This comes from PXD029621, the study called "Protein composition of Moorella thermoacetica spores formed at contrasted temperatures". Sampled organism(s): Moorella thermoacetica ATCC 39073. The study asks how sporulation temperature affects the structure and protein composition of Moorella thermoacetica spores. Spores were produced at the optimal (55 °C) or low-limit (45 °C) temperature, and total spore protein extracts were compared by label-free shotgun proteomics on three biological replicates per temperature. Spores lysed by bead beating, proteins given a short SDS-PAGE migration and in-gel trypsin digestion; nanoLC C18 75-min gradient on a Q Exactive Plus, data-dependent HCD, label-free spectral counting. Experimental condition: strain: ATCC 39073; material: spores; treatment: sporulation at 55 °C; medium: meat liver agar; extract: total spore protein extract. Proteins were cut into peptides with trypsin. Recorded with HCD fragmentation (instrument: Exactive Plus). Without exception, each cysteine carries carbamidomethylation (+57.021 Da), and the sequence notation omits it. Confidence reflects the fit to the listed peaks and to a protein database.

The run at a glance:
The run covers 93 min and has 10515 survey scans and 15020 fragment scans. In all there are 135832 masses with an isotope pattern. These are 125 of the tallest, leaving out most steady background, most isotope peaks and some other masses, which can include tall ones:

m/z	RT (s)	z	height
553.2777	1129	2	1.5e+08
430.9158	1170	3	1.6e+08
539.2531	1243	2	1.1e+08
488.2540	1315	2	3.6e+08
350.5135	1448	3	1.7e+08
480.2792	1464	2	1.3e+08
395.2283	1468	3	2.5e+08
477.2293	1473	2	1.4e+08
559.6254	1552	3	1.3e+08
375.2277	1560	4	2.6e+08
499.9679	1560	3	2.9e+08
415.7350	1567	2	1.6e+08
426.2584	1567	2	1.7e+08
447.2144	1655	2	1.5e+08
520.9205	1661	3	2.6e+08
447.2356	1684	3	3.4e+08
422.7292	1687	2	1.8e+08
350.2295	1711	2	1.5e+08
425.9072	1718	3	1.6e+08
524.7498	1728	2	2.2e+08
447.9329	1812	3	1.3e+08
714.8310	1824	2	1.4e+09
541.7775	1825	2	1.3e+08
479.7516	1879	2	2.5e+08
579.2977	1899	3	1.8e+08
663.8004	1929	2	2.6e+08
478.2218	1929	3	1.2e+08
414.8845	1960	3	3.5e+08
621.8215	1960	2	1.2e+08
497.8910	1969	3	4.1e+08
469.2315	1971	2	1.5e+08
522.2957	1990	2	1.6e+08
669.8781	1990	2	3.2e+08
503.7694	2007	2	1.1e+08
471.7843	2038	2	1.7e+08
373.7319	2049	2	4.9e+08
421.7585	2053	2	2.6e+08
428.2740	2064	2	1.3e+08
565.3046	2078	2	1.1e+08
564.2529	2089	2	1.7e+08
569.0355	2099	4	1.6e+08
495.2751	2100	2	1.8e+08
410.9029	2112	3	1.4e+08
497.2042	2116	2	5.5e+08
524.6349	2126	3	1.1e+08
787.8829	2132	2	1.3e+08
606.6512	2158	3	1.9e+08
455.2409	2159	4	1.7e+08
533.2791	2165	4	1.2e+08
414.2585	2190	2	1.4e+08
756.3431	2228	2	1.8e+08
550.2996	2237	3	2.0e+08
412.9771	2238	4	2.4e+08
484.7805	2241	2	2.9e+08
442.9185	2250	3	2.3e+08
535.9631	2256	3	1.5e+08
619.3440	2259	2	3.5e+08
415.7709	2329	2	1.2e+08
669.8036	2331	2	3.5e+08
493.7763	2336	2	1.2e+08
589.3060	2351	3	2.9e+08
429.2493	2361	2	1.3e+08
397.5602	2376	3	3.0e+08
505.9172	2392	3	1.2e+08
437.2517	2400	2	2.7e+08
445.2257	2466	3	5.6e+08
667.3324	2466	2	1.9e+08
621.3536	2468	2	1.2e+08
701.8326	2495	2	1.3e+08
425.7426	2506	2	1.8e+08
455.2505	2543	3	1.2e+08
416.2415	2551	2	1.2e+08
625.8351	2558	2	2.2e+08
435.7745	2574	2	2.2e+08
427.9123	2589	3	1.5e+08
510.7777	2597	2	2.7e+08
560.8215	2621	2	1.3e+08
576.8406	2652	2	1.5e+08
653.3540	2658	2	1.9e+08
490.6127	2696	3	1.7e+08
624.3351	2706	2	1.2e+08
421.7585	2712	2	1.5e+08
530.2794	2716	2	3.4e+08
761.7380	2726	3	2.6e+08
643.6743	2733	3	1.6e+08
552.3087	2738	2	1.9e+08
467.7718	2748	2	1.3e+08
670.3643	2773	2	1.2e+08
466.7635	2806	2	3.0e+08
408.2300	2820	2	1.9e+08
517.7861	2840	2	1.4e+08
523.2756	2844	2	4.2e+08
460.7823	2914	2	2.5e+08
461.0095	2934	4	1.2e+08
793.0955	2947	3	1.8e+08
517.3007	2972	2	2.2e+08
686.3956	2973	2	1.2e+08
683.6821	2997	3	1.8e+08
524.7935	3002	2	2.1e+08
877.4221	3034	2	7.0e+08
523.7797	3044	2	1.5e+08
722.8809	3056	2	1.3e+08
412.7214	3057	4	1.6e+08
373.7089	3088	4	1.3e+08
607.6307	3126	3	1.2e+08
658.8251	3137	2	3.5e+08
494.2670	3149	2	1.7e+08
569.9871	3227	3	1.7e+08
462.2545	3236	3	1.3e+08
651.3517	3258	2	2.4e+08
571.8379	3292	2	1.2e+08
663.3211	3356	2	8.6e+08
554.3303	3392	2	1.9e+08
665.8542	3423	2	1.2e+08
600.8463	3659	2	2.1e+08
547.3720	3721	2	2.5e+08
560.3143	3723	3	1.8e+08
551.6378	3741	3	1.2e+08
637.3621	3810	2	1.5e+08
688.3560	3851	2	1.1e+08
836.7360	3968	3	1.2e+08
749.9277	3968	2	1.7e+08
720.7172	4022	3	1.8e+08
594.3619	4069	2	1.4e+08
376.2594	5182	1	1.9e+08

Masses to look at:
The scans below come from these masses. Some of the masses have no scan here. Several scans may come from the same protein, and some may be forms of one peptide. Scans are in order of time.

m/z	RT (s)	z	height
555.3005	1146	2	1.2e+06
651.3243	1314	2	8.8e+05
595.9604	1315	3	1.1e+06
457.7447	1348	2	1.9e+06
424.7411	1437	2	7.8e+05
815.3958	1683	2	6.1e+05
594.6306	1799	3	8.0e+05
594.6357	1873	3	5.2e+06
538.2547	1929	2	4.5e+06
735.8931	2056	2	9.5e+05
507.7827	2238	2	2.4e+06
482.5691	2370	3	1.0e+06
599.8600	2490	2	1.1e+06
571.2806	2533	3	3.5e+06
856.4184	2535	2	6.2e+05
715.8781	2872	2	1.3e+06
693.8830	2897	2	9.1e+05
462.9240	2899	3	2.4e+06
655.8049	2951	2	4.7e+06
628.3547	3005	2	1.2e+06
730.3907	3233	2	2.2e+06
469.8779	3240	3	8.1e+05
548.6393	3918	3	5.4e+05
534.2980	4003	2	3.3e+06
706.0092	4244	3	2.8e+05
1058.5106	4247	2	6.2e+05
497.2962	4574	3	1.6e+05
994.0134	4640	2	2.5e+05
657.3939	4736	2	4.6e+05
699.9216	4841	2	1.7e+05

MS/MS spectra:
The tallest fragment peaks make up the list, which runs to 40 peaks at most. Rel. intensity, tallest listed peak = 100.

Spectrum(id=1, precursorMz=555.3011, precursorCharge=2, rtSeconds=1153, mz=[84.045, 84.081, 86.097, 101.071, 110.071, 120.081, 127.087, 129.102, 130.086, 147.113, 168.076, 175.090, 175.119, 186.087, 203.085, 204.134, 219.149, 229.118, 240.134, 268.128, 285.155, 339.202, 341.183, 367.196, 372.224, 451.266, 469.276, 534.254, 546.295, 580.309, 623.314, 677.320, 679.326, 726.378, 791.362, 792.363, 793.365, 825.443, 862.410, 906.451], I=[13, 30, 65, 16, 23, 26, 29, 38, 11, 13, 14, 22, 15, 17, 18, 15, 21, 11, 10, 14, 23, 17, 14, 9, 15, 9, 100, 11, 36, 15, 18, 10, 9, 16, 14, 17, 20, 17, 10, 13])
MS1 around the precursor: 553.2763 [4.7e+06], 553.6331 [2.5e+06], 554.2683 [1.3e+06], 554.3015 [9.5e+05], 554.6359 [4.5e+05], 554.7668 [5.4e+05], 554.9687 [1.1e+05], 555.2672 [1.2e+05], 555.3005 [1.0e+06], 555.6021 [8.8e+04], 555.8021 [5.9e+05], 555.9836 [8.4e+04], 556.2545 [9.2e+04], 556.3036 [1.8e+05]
Explained peaks:
147.11  y1 +K
204.13  y2 +G
372.22  y4 +PA
469.28  y5 +P
726.38  y7 +EQ
825.44  y8 +V
186.09  b2 +QG
285.16  b3 +V
129.10  y1-H2O
130.09  y1-NH3
580.31  y6-NH3
168.08  b2-H2O
268.13  b3-NH3
367.20  b4-NH3
623.31  b6-H2O
101.07  a1
546.30  precursor-H2O^2
229.12  int(VE)
84.05  Imm-E-H2O
84.08  Imm-K-NH3
Candidate sequences: {"QGVVEQPPAGK": "almost certain"}
From: Cytochrome bd quinol oxidase subunit 1 apoprotein (Moth_2095, Q2RGQ2)

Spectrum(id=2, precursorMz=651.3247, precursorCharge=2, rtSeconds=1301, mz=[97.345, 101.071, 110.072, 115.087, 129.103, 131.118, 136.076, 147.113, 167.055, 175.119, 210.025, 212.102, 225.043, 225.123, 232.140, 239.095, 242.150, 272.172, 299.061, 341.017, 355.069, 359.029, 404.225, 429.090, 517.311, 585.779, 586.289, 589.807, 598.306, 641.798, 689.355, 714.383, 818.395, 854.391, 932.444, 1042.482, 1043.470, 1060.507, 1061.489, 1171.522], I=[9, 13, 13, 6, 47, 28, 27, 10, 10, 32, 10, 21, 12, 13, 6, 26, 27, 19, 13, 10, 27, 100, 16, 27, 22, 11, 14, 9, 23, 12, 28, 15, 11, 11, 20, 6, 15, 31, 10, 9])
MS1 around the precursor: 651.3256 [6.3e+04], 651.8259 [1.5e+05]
Explained peaks:
175.12  y1 +R
404.23  y4 +GTA
517.31  y5 +L
689.36  y7 +GD
818.40  y8 +E
932.44  y9 +N
1060.51  y10 +Q
242.15  b2 +LQ
1042.48  y10-H2O
1043.47  y10-NH3
1171.52  y11-NH3
585.78  y11-H2O^2
225.12  b2-NH3
101.07  Imm-Q
Candidate sequences: {"LQQNEGDLGTAR": "almost certain"}
From: ATP-dependent helicase/nuclease subunit A (addA, Q2RL77)

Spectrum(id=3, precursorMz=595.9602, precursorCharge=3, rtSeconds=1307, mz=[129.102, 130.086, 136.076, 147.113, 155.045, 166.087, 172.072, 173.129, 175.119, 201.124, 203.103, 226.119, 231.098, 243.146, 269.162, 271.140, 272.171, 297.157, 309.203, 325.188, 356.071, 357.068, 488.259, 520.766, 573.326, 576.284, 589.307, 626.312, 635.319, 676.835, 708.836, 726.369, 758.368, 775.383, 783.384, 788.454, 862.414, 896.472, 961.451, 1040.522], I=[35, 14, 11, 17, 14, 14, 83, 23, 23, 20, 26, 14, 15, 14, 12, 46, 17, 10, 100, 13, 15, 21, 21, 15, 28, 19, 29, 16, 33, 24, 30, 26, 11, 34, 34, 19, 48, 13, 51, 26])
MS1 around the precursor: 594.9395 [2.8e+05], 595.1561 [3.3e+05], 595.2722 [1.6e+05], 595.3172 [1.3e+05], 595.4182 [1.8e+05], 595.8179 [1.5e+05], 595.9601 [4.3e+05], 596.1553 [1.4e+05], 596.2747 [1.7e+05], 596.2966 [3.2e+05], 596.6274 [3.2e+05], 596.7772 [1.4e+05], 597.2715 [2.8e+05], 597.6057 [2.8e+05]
Explained peaks:
175.12  y1 +R
488.26  y5
589.31  y6 +T
726.37  y7 +H
783.38  y8 +G
896.47  y9 +L
1040.52  y11 +GS
520.77  y11^2
635.32  y13^2 +TQ
708.84  y14^2 +M[Oxidation]
758.37  y15^2 +V
172.07  b2 +GN
271.14  b3 +V
576.28  y12-NH3^2
626.31  y13-H2O^2
676.84  y14-CH4SO^2
155.05  b2-NH3
243.15  a3
173.13  int(SL-CO)
201.12  int(SL)
Candidate sequences: {"GNVVM[Oxidation]TQGSLGHTGAQGR": "almost certain"}
From: Monosaccharide ABC transporter substrate-binding protein, CUT2 family (Moth_0699, Q2RKM1)

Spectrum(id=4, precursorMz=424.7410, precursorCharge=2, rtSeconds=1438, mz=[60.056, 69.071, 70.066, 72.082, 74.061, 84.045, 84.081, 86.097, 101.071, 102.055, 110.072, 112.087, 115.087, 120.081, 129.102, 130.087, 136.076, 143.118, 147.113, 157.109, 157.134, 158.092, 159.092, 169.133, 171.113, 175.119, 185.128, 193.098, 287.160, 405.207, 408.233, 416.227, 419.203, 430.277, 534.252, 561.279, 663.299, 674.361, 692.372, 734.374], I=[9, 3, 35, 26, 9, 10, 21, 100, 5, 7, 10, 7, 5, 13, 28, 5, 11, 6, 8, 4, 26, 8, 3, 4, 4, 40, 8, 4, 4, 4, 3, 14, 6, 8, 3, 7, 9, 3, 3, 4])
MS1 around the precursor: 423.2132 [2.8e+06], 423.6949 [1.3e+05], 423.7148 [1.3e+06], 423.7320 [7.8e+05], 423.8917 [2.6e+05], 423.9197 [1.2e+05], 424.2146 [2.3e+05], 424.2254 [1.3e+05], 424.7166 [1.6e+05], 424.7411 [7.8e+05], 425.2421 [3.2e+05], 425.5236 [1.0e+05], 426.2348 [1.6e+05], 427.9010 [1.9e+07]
Explained peaks:
175.12  y1 +R
430.28  y4 +AAL
692.37  y6 +FD
419.20  b3 +RFD
561.28  b5 +AA
674.36  b6 +L
157.11  y1-H2O
158.09  y1-NH3
416.23  precursor-NH3^2
157.13  int(AL-CO)
185.13  int(AL)
86.10  Imm-L/I
112.09  Imm-R-NH3
120.08  Imm-F
Candidate sequences: {"RFDAALR": "almost certain"}
From: ATP-dependent helicase/nuclease subunit A (addA, Q2RL77)

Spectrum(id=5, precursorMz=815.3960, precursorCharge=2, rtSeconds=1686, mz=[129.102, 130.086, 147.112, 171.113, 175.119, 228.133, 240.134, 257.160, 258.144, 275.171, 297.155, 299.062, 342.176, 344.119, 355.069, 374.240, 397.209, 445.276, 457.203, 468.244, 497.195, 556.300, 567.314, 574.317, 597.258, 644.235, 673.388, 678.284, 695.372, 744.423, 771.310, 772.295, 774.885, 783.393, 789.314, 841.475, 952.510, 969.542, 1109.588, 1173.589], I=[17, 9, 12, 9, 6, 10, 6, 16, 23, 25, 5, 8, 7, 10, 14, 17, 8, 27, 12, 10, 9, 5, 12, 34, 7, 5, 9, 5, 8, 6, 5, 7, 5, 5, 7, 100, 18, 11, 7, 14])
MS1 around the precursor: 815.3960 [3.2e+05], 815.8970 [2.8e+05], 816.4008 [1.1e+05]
Explained peaks:
147.11  y1 +K
275.17  y2 +Q
374.24  y3 +V
445.28  y4 +A
574.32  y5 +E
673.39  y6 +V
744.42  y7 +A
841.48  y8 +P
969.54  y9 +Q
1173.59  y11 +GM[Oxidation]
171.11  b2 +IG
228.13  b3 +G
342.18  b4 +N
457.20  b5 +D
789.31  b8 +GM[Oxidation]Q
129.10  y1-H2O
130.09  y1-NH3
257.16  y2-H2O
258.14  y2-NH3
952.51  y9-NH3
1109.59  y11-CH4SO
497.20  b6-NH3
597.26  b7-CH4SO
644.24  b7-NH3
771.31  b8-H2O
772.30  b8-NH3
783.39  precursor-CH4SO^2
297.16  int(QPA)
344.12  int(GGND)
397.21  int(PAVE)
468.24  int(PAVEA)
567.31  int(PAVEAV)
Candidate sequences: {"IGGNDGM[Oxidation]QPAVEAVQK": "almost certain"}
From: Monosaccharide ABC transporter substrate-binding protein, CUT2 family (Moth_0699, Q2RKM1)

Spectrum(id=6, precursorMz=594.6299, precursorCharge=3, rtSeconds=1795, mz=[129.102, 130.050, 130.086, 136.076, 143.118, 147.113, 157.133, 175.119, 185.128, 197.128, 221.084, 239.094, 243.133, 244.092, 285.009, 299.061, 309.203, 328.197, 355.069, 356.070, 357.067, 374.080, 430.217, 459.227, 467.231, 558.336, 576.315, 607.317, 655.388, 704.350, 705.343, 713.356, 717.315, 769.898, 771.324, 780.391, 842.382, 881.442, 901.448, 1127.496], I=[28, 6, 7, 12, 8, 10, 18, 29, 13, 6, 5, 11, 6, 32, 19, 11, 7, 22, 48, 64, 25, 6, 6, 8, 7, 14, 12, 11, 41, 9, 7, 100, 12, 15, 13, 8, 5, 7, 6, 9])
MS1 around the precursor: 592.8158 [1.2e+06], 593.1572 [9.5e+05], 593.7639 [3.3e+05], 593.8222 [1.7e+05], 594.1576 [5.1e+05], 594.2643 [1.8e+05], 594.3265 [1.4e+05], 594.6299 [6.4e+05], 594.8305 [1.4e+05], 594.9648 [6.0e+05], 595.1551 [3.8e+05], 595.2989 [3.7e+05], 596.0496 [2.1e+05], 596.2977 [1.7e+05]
Explained peaks:
175.12  y1 +R
558.34  y5
655.39  y6 +P
328.20  y6^2
607.32  y11^2
713.36  y13^2 +PD
769.90  y14^2 +L
244.09  b3 +GGE
1127.50  b11
704.35  y13-H2O^2
243.13  int(EL)
Candidate sequences: {"GGELPDRGSEEPGVQVR": "highly likely"}
From: ATP-dependent helicase/nuclease subunit A (addA, Q2RL77)

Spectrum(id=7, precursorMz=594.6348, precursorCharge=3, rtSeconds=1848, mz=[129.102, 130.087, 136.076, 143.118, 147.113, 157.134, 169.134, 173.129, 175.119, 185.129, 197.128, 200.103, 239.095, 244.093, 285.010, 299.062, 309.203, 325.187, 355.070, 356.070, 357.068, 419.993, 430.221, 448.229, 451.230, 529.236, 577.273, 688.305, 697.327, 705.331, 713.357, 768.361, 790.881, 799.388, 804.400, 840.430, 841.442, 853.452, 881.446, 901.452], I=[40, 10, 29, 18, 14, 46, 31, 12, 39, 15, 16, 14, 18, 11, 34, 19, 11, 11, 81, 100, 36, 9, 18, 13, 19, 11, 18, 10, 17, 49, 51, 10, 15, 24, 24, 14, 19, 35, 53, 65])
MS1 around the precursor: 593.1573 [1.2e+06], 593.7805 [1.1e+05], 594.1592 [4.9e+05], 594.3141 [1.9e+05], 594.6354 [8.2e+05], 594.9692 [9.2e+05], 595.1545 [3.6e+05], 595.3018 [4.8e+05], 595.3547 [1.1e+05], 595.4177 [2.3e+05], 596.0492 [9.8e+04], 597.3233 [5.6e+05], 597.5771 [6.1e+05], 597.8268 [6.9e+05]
Same precursor as scan 6. Shared peaks include that scan's b3, y1 and y13^2.
Explained peaks:
175.12  y1 +R
713.36  y13^2
244.09  b3 +GGE
804.40  b16^2
448.23  y8-H2O^2
Candidate sequences: {"GGELPDRGSEEPGVQVR": "about even"}
From: ATP-dependent helicase/nuclease subunit A (addA, Q2RL77), if the peptide is right

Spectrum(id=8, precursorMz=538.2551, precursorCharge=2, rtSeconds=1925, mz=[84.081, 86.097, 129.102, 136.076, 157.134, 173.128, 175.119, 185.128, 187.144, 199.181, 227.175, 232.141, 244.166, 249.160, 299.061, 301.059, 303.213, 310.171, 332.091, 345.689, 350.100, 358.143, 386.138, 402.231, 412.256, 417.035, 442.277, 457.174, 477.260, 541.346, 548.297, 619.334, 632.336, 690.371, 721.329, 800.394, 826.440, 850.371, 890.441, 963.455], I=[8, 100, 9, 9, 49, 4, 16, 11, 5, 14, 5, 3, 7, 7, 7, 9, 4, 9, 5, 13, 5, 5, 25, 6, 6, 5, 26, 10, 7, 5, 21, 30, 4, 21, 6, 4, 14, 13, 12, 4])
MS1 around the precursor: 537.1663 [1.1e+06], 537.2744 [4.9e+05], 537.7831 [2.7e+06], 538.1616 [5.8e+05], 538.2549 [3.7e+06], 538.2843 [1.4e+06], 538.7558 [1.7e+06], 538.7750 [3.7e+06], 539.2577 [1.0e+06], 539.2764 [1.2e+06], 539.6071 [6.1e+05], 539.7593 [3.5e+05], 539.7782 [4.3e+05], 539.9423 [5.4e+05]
Explained peaks:
175.12  y1 +R
232.14  y2 +G
890.44  y8
136.08  Imm-Y
Candidate sequences: {"QGHFGPYGGR": "highly likely"}
From: Tryptophan synthase beta chain (trpB, Q2RIT9)

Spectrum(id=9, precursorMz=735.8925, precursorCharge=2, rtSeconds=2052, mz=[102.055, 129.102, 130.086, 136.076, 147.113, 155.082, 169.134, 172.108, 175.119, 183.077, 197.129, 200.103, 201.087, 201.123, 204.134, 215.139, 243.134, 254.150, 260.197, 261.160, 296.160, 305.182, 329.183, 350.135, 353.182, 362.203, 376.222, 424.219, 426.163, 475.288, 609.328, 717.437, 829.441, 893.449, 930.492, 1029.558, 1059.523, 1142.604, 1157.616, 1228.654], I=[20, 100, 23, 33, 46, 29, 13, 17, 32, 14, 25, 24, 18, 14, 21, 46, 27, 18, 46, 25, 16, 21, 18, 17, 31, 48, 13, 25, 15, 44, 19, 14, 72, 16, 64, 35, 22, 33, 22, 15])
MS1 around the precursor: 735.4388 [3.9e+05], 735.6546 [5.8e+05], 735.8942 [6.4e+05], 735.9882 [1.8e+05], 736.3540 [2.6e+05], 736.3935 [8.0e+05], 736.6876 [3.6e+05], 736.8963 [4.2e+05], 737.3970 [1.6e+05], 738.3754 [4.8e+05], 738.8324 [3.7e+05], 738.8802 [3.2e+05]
Explained peaks:
147.11  y1 +K
204.13  y2 +G
376.22  y4 +TA
829.44  y8
930.49  y9 +T
1029.56  y10 +V
1157.62  y12 +GA
1228.65  y13 +A
243.13  b2 +EL
129.10  y1-H2O
130.09  y1-NH3
296.16  b3-H2O
353.18  b4-H2O
424.22  b5-H2O
102.06  a1
215.14  a2
169.13  int(PV-CO)
197.13  int(PV)
200.10  int(AGA)
201.12  int(VT)
329.18  int(GAVT)
Candidate sequences: {"ELAGAVTPVQETAGK": "almost certain"}
From: ATP-dependent helicase/nuclease subunit A (addA, Q2RL77)

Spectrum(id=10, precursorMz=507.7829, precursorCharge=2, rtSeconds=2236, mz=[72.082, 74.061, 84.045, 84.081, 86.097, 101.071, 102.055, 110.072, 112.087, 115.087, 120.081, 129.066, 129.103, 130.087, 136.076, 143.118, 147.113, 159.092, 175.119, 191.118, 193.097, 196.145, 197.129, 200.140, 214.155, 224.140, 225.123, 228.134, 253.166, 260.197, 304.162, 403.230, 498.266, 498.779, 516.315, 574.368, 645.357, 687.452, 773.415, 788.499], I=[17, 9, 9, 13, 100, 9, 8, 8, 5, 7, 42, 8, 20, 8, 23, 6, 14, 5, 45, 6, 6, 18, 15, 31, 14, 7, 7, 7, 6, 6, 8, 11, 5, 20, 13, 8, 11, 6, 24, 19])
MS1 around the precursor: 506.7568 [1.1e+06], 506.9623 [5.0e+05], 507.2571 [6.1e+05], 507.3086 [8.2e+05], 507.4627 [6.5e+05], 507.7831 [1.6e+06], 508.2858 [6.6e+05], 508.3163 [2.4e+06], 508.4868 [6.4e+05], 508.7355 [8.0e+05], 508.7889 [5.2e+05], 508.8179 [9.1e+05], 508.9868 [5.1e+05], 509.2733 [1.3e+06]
Explained peaks:
175.12  y1 +R
304.16  y2 +E
403.23  y3 +V
516.32  y4 +L
645.36  y5 +E
773.42  y7 +GA
224.14  b2-H2O
225.12  b2-NH3
101.07  a1
214.16  a2
498.78  precursor-H2O^2
129.07  int(GA)
72.08  Imm-V
84.05  Imm-E-H2O
86.10  Imm-L/I
102.06  Imm-E
112.09  Imm-R-NH3
Candidate sequences: {"QLGAELVER": "almost certain"}
From: Thymidylate kinase (tmk, Q2RMF8)

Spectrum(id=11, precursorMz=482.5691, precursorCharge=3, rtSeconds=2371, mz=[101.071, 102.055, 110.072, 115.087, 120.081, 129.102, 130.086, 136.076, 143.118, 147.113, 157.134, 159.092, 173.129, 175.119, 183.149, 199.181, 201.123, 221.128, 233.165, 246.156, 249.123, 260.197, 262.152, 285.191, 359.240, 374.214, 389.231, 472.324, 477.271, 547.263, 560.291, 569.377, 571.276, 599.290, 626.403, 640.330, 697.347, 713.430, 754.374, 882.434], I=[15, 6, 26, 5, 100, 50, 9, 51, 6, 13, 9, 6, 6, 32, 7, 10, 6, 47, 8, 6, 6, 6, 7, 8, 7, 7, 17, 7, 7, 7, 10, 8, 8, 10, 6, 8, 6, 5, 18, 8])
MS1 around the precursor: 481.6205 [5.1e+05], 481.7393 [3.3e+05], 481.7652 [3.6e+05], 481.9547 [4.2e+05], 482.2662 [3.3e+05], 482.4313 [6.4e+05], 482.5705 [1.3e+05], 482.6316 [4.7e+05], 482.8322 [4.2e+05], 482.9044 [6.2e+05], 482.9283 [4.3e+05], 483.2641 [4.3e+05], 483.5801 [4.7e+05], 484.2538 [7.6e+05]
Explained peaks:
175.12  y1 +R
374.21  y3 +AQ
560.29  y4 +W
697.35  y5 +H
754.37  y6 +G
882.43  y7 +Q
599.29  y10^2 +SDI
249.12  b2 +TF
547.26  y9-NH3^2
221.13  a2
101.07  Imm-Q
110.07  Imm-H
120.08  Imm-F
159.09  Imm-W
Candidate sequences: {"TFSDIQGHWAQR": "almost certain"}
From: SLH domain-containing protein (Moth_0188, Q2RM16)
Likely co-fragmented peptide: GRVEEYSGPLLAR [z=3] - y2 246.16, y3 359.24, y4 472.32, y5 569.38, y7 713.43

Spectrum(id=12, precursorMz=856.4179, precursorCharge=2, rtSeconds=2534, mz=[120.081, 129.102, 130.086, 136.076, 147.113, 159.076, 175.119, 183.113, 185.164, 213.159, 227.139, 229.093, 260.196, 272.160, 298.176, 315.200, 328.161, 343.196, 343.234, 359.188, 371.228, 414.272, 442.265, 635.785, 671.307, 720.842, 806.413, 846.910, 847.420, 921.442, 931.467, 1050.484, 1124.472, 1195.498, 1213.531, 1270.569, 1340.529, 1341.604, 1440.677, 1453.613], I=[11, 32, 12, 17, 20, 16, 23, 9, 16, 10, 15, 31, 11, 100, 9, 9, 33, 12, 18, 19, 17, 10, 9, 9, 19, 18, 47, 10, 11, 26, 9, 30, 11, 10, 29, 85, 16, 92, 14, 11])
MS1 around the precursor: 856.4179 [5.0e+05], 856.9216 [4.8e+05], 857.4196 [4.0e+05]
Explained peaks:
147.11  y1 +K
359.19  y3 +PD
806.41  y7
921.44  y8 +D
1270.57  y11 +GYE
635.79  y11^2
1341.60  y12 +A
671.31  y12^2
1440.68  y13 +V
720.84  y13^2
159.08  b2 +TG
272.16  b3 +L
371.23  b4 +V
442.27  b5 +A
129.10  y1-H2O
130.09  y1-NH3
343.23  a4
414.27  a5
847.42  precursor-H2O^2
185.16  int(LV-CO)
213.16  int(LV)
120.08  Imm-F
136.08  Imm-Y
Candidate sequences: {"TGLVAGYEDGSFRPDK": "almost certain"}
From: SLH domain-containing protein (Moth_0188, Q2RM16)

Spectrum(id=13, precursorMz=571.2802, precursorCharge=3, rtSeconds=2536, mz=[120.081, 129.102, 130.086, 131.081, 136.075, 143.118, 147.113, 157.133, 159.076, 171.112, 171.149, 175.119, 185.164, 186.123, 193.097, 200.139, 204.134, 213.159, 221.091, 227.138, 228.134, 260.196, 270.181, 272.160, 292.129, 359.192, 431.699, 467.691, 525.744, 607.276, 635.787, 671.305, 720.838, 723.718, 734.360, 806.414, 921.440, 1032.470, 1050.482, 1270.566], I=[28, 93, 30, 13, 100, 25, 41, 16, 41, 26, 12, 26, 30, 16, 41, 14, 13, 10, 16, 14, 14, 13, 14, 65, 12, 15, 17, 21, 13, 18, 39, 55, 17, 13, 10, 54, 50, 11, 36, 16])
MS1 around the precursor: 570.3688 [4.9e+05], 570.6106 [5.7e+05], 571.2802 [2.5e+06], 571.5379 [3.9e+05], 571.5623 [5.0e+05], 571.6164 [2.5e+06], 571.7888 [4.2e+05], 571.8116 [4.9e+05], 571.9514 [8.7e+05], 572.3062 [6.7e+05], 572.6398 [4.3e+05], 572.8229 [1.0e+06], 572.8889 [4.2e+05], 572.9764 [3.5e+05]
Same neutral mass as scan 12, at another charge and at about the same time. Shared peaks include scan 12's y1, y3, y7, y8, y11, y11^2, y12^2 and y13^2.
Explained peaks:
147.11  y1 +K
359.19  y3 +PD
806.41  y7
921.44  y8 +D
525.74  y9^2 +E
607.28  y10^2 +Y
1270.57  y11 +G
635.79  y11^2
671.31  y12^2 +A
720.84  y13^2 +V
159.08  b2 +TG
272.16  b3 +L
129.10  y1-H2O
130.09  y1-NH3
1032.47  b11-H2O
131.08  a2
143.12  int(GL-CO)
171.11  int(GL)
185.16  int(LV-CO)
193.10  int(GY-CO)
213.16  int(LV)
221.09  int(GY)
228.13  int(VAG)
270.18  int(GLV)
292.13  int(AGY)
120.08  Imm-F
136.08  Imm-Y
Candidate sequences: {"TGLVAGYEDGSFRPDK": "almost certain"}
From: SLH domain-containing protein (Moth_0188, Q2RM16)

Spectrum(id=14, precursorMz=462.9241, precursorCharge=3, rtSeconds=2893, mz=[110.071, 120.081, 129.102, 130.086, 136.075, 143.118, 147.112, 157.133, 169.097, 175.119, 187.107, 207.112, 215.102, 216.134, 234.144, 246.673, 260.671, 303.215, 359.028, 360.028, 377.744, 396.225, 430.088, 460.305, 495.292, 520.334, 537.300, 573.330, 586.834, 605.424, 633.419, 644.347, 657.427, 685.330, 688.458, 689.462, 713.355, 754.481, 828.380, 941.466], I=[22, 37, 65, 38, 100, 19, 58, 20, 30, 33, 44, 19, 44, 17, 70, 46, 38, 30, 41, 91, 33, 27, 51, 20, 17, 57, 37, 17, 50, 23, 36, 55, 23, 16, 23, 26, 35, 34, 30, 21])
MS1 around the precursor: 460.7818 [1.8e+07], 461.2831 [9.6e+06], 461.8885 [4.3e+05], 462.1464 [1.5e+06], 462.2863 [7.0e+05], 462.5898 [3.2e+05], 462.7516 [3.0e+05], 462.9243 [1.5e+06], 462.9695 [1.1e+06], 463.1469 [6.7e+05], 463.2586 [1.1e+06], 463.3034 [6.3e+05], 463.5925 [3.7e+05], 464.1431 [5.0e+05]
Explained peaks:
147.11  y1 +K
234.14  y2 +S
537.30  y10^2
586.83  y11^2 +V
644.35  y12^2 +D
215.10  b2 +VD
129.10  y1-H2O
130.09  y1-NH3
216.13  y2-H2O
187.11  a2
Candidate sequences: {"VDVAGRVDDILSK": "almost certain"}
From: SLH domain-containing protein (Moth_0188, Q2RM16)

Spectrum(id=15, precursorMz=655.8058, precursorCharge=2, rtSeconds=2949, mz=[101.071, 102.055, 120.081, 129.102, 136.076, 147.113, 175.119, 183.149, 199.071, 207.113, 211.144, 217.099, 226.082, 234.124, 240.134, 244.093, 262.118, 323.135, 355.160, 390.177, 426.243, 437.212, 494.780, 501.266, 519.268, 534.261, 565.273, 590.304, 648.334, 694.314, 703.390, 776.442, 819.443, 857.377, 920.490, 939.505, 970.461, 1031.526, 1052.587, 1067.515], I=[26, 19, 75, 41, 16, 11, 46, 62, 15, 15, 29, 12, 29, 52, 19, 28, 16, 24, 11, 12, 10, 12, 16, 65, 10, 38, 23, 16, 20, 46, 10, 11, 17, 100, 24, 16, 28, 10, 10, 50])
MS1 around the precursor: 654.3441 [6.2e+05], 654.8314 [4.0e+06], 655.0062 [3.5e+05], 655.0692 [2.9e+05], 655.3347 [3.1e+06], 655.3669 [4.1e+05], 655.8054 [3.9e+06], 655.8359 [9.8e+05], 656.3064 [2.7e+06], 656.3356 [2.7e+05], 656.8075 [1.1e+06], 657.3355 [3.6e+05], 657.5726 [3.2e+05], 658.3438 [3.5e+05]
Explained peaks:
175.12  y1 +R
437.21  y3 +FD
565.27  y4 +Q
694.31  y5 +E
857.38  y6 +Y
970.46  y7 +L
1067.52  y8 +P
534.26  y8^2
244.09  b2 +EN
226.08  b2-H2O
323.14  b3-H2O
102.06  a1
183.15  int(PL-CO)
211.14  int(PL)
101.07  Imm-Q
120.08  Imm-F
136.08  Imm-Y
Candidate sequences: {"ENPLYEQFDR": "highly likely"}

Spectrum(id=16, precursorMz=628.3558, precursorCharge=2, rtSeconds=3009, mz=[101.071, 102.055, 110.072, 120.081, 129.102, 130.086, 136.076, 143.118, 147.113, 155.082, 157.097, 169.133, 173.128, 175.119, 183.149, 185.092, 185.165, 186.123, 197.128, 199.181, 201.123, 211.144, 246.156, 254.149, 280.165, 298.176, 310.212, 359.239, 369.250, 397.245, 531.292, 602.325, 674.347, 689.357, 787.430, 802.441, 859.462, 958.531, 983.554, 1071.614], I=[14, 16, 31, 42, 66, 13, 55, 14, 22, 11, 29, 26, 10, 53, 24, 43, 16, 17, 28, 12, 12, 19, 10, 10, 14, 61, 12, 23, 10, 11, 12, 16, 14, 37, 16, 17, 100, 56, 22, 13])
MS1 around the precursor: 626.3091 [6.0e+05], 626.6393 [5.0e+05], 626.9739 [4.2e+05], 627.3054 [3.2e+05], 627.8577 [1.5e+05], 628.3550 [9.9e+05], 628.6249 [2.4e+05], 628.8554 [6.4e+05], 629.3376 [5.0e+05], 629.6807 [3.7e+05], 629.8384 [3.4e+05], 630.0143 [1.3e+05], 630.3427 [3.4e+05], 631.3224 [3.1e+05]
Explained peaks:
175.12  y1 +R
246.16  y2 +A
359.24  y3 +L
531.29  y5 +GD
602.33  y6 +A
689.36  y7 +S
802.44  y8 +L
859.46  y9 +G
958.53  y10 +V
1071.61  y11 +I
185.09  b2 +SP
298.18  b3 +I
397.25  b4 +V
280.17  b3-H2O
157.10  a2
369.25  a4
173.13  int(LS-CO)
183.15  int(PI-CO)
201.12  int(LS)
211.14  int(PI)
310.21  int(PIV)
Candidate sequences: {"SPIVGLSAGDLAR": "almost certain"}
From: ATP-dependent helicase/nuclease subunit A (addA, Q2RL77)

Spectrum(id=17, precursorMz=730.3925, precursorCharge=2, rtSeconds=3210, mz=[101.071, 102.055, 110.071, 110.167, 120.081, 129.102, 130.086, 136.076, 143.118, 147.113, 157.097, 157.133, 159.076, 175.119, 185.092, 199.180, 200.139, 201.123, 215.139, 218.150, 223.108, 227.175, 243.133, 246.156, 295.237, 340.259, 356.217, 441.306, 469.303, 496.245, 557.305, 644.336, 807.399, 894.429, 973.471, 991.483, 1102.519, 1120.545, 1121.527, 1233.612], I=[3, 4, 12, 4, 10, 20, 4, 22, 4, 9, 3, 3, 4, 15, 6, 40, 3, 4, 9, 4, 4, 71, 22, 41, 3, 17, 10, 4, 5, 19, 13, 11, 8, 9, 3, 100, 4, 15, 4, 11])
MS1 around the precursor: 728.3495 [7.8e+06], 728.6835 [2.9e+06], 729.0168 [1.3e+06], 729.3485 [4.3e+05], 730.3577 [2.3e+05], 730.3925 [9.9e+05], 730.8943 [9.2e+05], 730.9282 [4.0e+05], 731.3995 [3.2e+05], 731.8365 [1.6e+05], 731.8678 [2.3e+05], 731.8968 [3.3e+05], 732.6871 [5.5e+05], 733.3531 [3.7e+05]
Explained peaks:
175.12  y1 +R
246.16  y2 +A
557.31  y5 +PVD
644.34  y6 +S
807.40  y7 +Y
894.43  y8 +S
991.48  y9 +P
496.25  y9^2
1233.61  y11 +LE
227.18  b2 +LL
340.26  b3 +L
469.30  b4 +E
973.47  y9-H2O
1102.52  y10-H2O
199.18  a2
441.31  a4
157.10  int(PS-CO)
185.09  int(PS)
215.14  int(LE-CO)
243.13  int(LE)
356.22  int(LLE)
102.06  Imm-E
136.08  Imm-Y
Candidate sequences: {"LLLEPSYSPVDAR": "almost certain"}
From: Thymidylate kinase (tmk, Q2RMF8)

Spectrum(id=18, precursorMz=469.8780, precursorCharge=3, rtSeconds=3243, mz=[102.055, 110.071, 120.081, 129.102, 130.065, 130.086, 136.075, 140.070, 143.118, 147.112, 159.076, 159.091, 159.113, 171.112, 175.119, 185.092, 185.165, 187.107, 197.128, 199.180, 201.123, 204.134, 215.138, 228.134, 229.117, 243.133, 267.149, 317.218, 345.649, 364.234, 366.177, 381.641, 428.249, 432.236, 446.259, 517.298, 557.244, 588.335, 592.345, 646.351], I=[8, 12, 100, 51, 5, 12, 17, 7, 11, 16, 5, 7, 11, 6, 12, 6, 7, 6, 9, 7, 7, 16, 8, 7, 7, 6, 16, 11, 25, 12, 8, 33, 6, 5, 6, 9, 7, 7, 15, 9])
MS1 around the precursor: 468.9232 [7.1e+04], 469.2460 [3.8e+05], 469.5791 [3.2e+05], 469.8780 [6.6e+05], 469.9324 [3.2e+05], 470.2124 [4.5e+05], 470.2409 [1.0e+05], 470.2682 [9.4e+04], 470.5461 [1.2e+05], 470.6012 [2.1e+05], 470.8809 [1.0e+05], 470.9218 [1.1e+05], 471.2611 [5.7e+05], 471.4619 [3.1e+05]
Explained peaks: no ion series assigned
Candidate sequences: unknown
A peptide near this m/z would explain some peaks: IIHIDIDAAEIGK [z=3] - y1 147.11, y2 204.13, y3 317.22, b3 364.23, y4 446.26, y5 517.30, y6 588.34, b5 592.35

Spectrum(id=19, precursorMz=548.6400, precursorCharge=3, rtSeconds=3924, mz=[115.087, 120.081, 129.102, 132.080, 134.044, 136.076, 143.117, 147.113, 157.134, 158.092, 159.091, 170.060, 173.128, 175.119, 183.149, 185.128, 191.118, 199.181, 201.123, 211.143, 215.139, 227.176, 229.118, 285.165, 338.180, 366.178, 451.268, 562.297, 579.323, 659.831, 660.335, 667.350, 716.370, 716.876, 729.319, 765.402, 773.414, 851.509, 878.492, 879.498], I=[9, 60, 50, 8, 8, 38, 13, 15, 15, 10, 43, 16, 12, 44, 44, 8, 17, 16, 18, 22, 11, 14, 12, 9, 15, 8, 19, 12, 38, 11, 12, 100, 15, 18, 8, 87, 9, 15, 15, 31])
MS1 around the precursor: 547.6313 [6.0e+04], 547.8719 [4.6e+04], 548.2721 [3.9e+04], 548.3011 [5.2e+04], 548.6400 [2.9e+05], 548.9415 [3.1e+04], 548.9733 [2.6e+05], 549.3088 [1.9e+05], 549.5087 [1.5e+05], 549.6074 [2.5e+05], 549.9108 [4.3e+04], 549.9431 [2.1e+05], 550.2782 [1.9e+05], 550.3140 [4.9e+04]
Explained peaks:
175.12  y1 +R
338.18  y2 +Y
451.27  y3 +L
579.32  y4 +Q
765.40  y5 +W
878.49  y6 +I
285.17  b2 +RQ
667.35  b6
879.50  b8 +VI
158.09  y1-NH3
562.30  y4-NH3
851.51  a8
183.15  int(PL-CO)
211.14  int(PL)
136.08  Imm-Y
159.09  Imm-W
Candidate sequences: {"RQPLGDVIWQLYR": "almost certain"}
From: ATP-dependent helicase/nuclease subunit A (addA, Q2RL77)

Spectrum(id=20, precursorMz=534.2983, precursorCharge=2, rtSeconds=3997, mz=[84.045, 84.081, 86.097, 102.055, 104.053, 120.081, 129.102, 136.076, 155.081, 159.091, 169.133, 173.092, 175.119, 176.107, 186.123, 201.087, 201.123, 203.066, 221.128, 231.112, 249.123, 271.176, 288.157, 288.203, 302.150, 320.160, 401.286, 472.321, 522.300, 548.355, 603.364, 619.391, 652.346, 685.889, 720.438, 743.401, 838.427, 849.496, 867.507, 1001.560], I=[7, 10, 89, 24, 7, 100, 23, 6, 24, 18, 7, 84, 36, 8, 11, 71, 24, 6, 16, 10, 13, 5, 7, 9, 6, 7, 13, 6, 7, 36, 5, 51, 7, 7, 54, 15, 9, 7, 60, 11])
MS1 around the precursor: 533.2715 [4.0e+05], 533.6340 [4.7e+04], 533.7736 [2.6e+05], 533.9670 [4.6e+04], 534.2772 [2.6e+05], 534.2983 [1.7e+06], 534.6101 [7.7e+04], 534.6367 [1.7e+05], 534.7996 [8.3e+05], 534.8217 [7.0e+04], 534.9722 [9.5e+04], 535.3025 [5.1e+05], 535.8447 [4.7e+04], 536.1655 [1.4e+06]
Explained peaks:
175.12  y1 +R
288.20  y2 +L
401.29  y3 +L
548.36  y4 +F
619.39  y5 +A
720.44  y6 +T
867.51  y7 +F
201.09  b2 +AE
271.18  y2-NH3
849.50  y7-H2O
173.09  a2
320.16  a3
221.13  int(FT-CO)
231.11  int(FT-H2O)
249.12  int(FT)
84.05  Imm-E-H2O
86.10  Imm-L/I
102.06  Imm-E
120.08  Imm-F
Candidate sequences: {"AEFTAFLLR": "almost certain"}
From: SLH domain-containing protein (Moth_0188, Q2RM16)

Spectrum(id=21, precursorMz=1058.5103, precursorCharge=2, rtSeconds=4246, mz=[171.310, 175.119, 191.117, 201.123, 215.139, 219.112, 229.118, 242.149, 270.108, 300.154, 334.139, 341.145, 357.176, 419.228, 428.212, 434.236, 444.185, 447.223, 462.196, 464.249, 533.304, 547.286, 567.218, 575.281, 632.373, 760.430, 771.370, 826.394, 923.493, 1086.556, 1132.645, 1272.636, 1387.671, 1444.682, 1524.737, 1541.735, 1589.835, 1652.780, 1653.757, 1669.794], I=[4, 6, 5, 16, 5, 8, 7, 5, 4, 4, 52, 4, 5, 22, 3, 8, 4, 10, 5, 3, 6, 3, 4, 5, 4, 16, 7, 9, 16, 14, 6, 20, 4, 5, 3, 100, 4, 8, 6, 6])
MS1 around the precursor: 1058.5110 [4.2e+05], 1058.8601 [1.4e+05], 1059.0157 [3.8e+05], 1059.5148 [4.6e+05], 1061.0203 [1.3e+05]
Explained peaks:
175.12  y1 +R
434.24  y4 +TAS
533.30  y5 +V
632.37  y6 +V
760.43  y8 +GA
923.49  y9 +Y
1086.56  y10 +Y
1272.64  y11 +W
1387.67  y12 +D
1444.68  y13 +G
1541.74  y14 +P
771.37  y14^2
1669.79  y15 +Q
219.11  b2 +FA
334.14  b3 +D
447.22  b4 +I
575.28  b5 +Q
1652.78  y15-NH3
826.39  y15-H2O^2
191.12  a2
419.23  a4
547.29  a5
201.12  int(VT)
229.12  int(DI)
242.15  int(IQ)
270.11  int(PGD)
300.15  int(ADI)
357.18  int(DIQ)
428.21  int(ADIQ)
Candidate sequences: {"FADIQPGDWYYGAVVTASR": "almost certain"}
From: SLH domain-containing protein (Moth_0188, Q2RM16)

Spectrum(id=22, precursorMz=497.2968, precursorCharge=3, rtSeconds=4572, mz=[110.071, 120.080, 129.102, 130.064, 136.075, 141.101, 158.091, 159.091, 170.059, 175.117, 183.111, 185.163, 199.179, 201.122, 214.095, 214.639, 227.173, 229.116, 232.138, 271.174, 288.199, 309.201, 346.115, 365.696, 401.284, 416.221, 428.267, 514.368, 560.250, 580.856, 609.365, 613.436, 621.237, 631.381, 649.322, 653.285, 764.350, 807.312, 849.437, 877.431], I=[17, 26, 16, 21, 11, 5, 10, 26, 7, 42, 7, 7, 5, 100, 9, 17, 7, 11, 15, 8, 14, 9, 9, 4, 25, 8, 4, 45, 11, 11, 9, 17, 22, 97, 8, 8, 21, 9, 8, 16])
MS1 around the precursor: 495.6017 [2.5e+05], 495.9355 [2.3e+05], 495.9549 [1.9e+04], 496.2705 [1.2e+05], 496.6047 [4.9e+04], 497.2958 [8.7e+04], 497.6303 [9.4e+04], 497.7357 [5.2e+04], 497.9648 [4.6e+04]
Explained peaks:
175.12  y1 +R
288.20  y2 +L
401.28  y3 +L
514.37  y4 +I
613.44  y5 +V
580.86  y9^2
631.38  y10^2 +T
229.12  b2 +DL
649.32  b5 +TYR
764.35  b6 +D
877.43  b7 +I
158.09  y1-NH3
271.17  y2-NH3
201.12  a2
849.44  a7
199.18  int(IL-CO)
227.17  int(IL)
136.08  Imm-Y
Candidate sequences: {"DLTYRDIVILLR": "almost certain"}
From: ATP-dependent helicase/nuclease subunit A (addA, Q2RL77)

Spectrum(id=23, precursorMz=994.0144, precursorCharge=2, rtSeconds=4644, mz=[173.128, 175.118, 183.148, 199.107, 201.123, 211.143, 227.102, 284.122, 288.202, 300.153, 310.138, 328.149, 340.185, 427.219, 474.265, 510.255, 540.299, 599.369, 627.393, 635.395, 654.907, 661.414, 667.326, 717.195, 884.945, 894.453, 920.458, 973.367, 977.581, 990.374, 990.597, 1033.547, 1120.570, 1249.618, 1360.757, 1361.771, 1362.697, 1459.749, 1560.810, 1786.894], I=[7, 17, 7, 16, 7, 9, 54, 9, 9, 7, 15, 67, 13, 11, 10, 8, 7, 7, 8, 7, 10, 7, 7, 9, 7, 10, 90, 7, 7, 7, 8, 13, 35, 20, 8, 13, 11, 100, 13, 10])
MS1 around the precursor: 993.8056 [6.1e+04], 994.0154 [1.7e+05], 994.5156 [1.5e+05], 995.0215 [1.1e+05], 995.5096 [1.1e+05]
Explained peaks:
175.12  y1 +R
288.20  y2 +L
474.27  y4 +GE
920.46  y7 +PWY
1033.55  y8 +L
1120.57  y9 +S
1249.62  y10 +E
1362.70  y11 +L
1459.75  y12 +P
1560.81  y13 +T
1786.89  y15 +PE
201.12  b2 +VT
427.22  b4 +PE
884.95  y15-H2O^2
510.26  b5-H2O
173.13  a2
183.15  int(PL-CO)
199.11  int(TP)
211.14  int(PL)
227.10  int(PE)
300.15  int(GEL)
310.14  int(TPE-H2O)
328.15  int(TPE)
340.19  int(PLE)
540.30  int(PLESL)
667.33  int(PETPLE)
Candidate sequences: {"VTPETPLESLPWYGELR": "almost certain"}
From: ATP-dependent helicase/nuclease subunit A (addA, Q2RL77)

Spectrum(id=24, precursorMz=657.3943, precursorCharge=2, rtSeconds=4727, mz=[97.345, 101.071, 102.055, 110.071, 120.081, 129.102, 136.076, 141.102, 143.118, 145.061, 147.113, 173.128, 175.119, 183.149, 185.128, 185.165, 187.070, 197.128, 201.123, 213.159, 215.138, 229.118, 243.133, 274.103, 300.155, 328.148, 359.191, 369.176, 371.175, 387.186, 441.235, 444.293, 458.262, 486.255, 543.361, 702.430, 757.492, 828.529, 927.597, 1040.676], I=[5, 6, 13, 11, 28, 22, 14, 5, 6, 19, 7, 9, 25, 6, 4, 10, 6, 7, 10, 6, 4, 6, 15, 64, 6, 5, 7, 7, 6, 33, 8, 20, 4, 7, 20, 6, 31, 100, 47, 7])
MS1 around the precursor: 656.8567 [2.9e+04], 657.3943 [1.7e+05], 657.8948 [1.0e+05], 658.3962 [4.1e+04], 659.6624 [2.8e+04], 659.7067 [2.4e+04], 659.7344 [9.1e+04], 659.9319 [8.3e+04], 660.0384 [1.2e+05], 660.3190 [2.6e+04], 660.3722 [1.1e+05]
Explained peaks:
175.12  y1 +R
444.29  y4 +GLV
543.36  y5 +V
757.49  y7 +TL
828.53  y8 +A
927.60  y9 +V
1040.68  y10 +L
145.06  b2 +SG
274.10  b3 +E
387.19  b4 +L
486.26  b5 +V
369.18  b4-H2O
359.19  a4
458.26  a5
185.17  int(LV-CO)
187.07  int(GE)
197.13  int(TL-H2O)
213.16  int(LV)
215.14  int(TL)
243.13  int(EL)
300.16  int(GEL)
102.06  Imm-E
Candidate sequences: {"SGELVATLVGLVR": "almost certain"}
From: ATP-dependent helicase/nuclease subunit A (addA, Q2RL77)

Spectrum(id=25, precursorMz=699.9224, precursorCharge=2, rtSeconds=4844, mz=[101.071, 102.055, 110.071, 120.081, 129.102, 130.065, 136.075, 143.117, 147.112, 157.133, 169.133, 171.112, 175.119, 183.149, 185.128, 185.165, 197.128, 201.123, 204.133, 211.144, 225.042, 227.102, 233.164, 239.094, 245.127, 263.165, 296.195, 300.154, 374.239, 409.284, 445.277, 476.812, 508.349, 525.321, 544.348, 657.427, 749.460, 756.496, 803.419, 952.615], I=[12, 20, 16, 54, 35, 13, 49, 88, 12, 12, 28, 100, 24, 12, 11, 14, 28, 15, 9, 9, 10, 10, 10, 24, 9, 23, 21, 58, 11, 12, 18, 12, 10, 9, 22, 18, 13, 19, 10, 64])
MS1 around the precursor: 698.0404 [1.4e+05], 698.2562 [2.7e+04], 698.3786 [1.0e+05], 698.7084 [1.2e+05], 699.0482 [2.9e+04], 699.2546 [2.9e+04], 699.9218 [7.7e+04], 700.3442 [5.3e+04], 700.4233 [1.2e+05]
Explained peaks:
147.11  y1 +K
204.13  y2 +G
374.24  y4 +GL
445.28  y5 +A
544.35  y6 +V
657.43  y7 +I
756.50  y8 +V
952.62  y10 +PV
476.81  y10^2
171.11  b2 +GL
300.15  b3 +E
129.10  y1-H2O
143.12  a2
169.13  int(PV-CO)
197.13  int(PV)
245.13  int(FP)
296.20  int(PVV)
508.35  int(PVVIV)
102.06  Imm-E
120.08  Imm-F
Candidate sequences: {"GLEFPVVIVAGLGK": "almost certain"}
From: ATP-dependent helicase/nuclease subunit A (addA, Q2RL77)

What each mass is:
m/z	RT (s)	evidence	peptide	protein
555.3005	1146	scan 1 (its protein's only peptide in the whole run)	QGVVEQPPAGK	Cytochrome bd quinol oxidase subunit 1 apoprotein (Q2RGQ2) (rests on one peptide)
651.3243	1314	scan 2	LQQNEGDLGTAR	addA
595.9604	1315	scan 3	GNVVM[Oxidation]TQGSLGHTGAQGR	Monosaccharide ABC transporter substrate-binding protein, CUT2 family (Q2RKM1)
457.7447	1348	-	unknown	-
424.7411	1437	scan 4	RFDAALR	addA
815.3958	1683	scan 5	IGGNDGM[Oxidation]QPAVEAVQK	Monosaccharide ABC transporter substrate-binding protein, CUT2 family (Q2RKM1)
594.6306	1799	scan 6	GGELPDRGSEEPGVQVR	addA
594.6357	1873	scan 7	GGELPDRGSEEPGVQVR (uncertain)	addA, if the peptide is right
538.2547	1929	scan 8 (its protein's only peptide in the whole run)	QGHFGPYGGR	trpB (rests on one peptide)
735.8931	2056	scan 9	ELAGAVTPVQETAGK	addA
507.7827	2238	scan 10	QLGAELVER	tmk
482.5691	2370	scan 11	TFSDIQGHWAQR	SLH domain-containing protein (Q2RM16)
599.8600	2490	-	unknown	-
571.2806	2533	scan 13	TGLVAGYEDGSFRPDK	SLH domain-containing protein (Q2RM16)
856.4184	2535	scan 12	TGLVAGYEDGSFRPDK	SLH domain-containing protein (Q2RM16)
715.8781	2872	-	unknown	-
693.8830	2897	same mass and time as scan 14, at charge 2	VDVAGRVDDILSK	SLH domain-containing protein (Q2RM16)
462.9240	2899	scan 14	VDVAGRVDDILSK	SLH domain-containing protein (Q2RM16)
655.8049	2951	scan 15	ENPLYEQFDR	-
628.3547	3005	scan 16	SPIVGLSAGDLAR	addA
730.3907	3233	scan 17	LLLEPSYSPVDAR	tmk
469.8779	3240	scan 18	unknown	-
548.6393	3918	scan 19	RQPLGDVIWQLYR	addA
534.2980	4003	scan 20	AEFTAFLLR	SLH domain-containing protein (Q2RM16)
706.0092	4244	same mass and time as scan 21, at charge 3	FADIQPGDWYYGAVVTASR	SLH domain-containing protein (Q2RM16)
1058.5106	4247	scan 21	FADIQPGDWYYGAVVTASR	SLH domain-containing protein (Q2RM16)
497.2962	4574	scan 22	DLTYRDIVILLR	addA
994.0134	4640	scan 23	VTPETPLESLPWYGELR	addA
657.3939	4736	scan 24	SGELVATLVGLVR	addA
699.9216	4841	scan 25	GLEFPVVIVAGLGK	addA

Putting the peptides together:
- Scans 2, 4, 6, 9, 16, 19, 22, 23, 24 and 25: 10 peptides of ATP-dependent helicase/nuclease subunit A (addA, Q2RL77). These scans cover residues 206-222, 338-357, 633-644, 703-715, 823-835, 884-895, 914-927, 1074-1090 and 1120-1134 of its 1405 residues. Scan 7 may belong here too.
- Scans 3 and 5: 2 peptides of Monosaccharide ABC transporter substrate-binding protein, CUT2 family (Moth_0699, Q2RKM1). These scans cover residues 174-191 and 263-278 of its 358 residues.
- Scans 10 and 17: 2 peptides of Thymidylate kinase (tmk, Q2RMF8). These scans cover residues 53-65 and 111-119 of its 207 residues.
- Scans 11, 12, 13, 14, 20 and 21: 5 peptides of SLH domain-containing protein (Moth_0188, Q2RM16). These scans cover residues 573-584, 612-620, 634-668 and 690-702 of its 756 residues.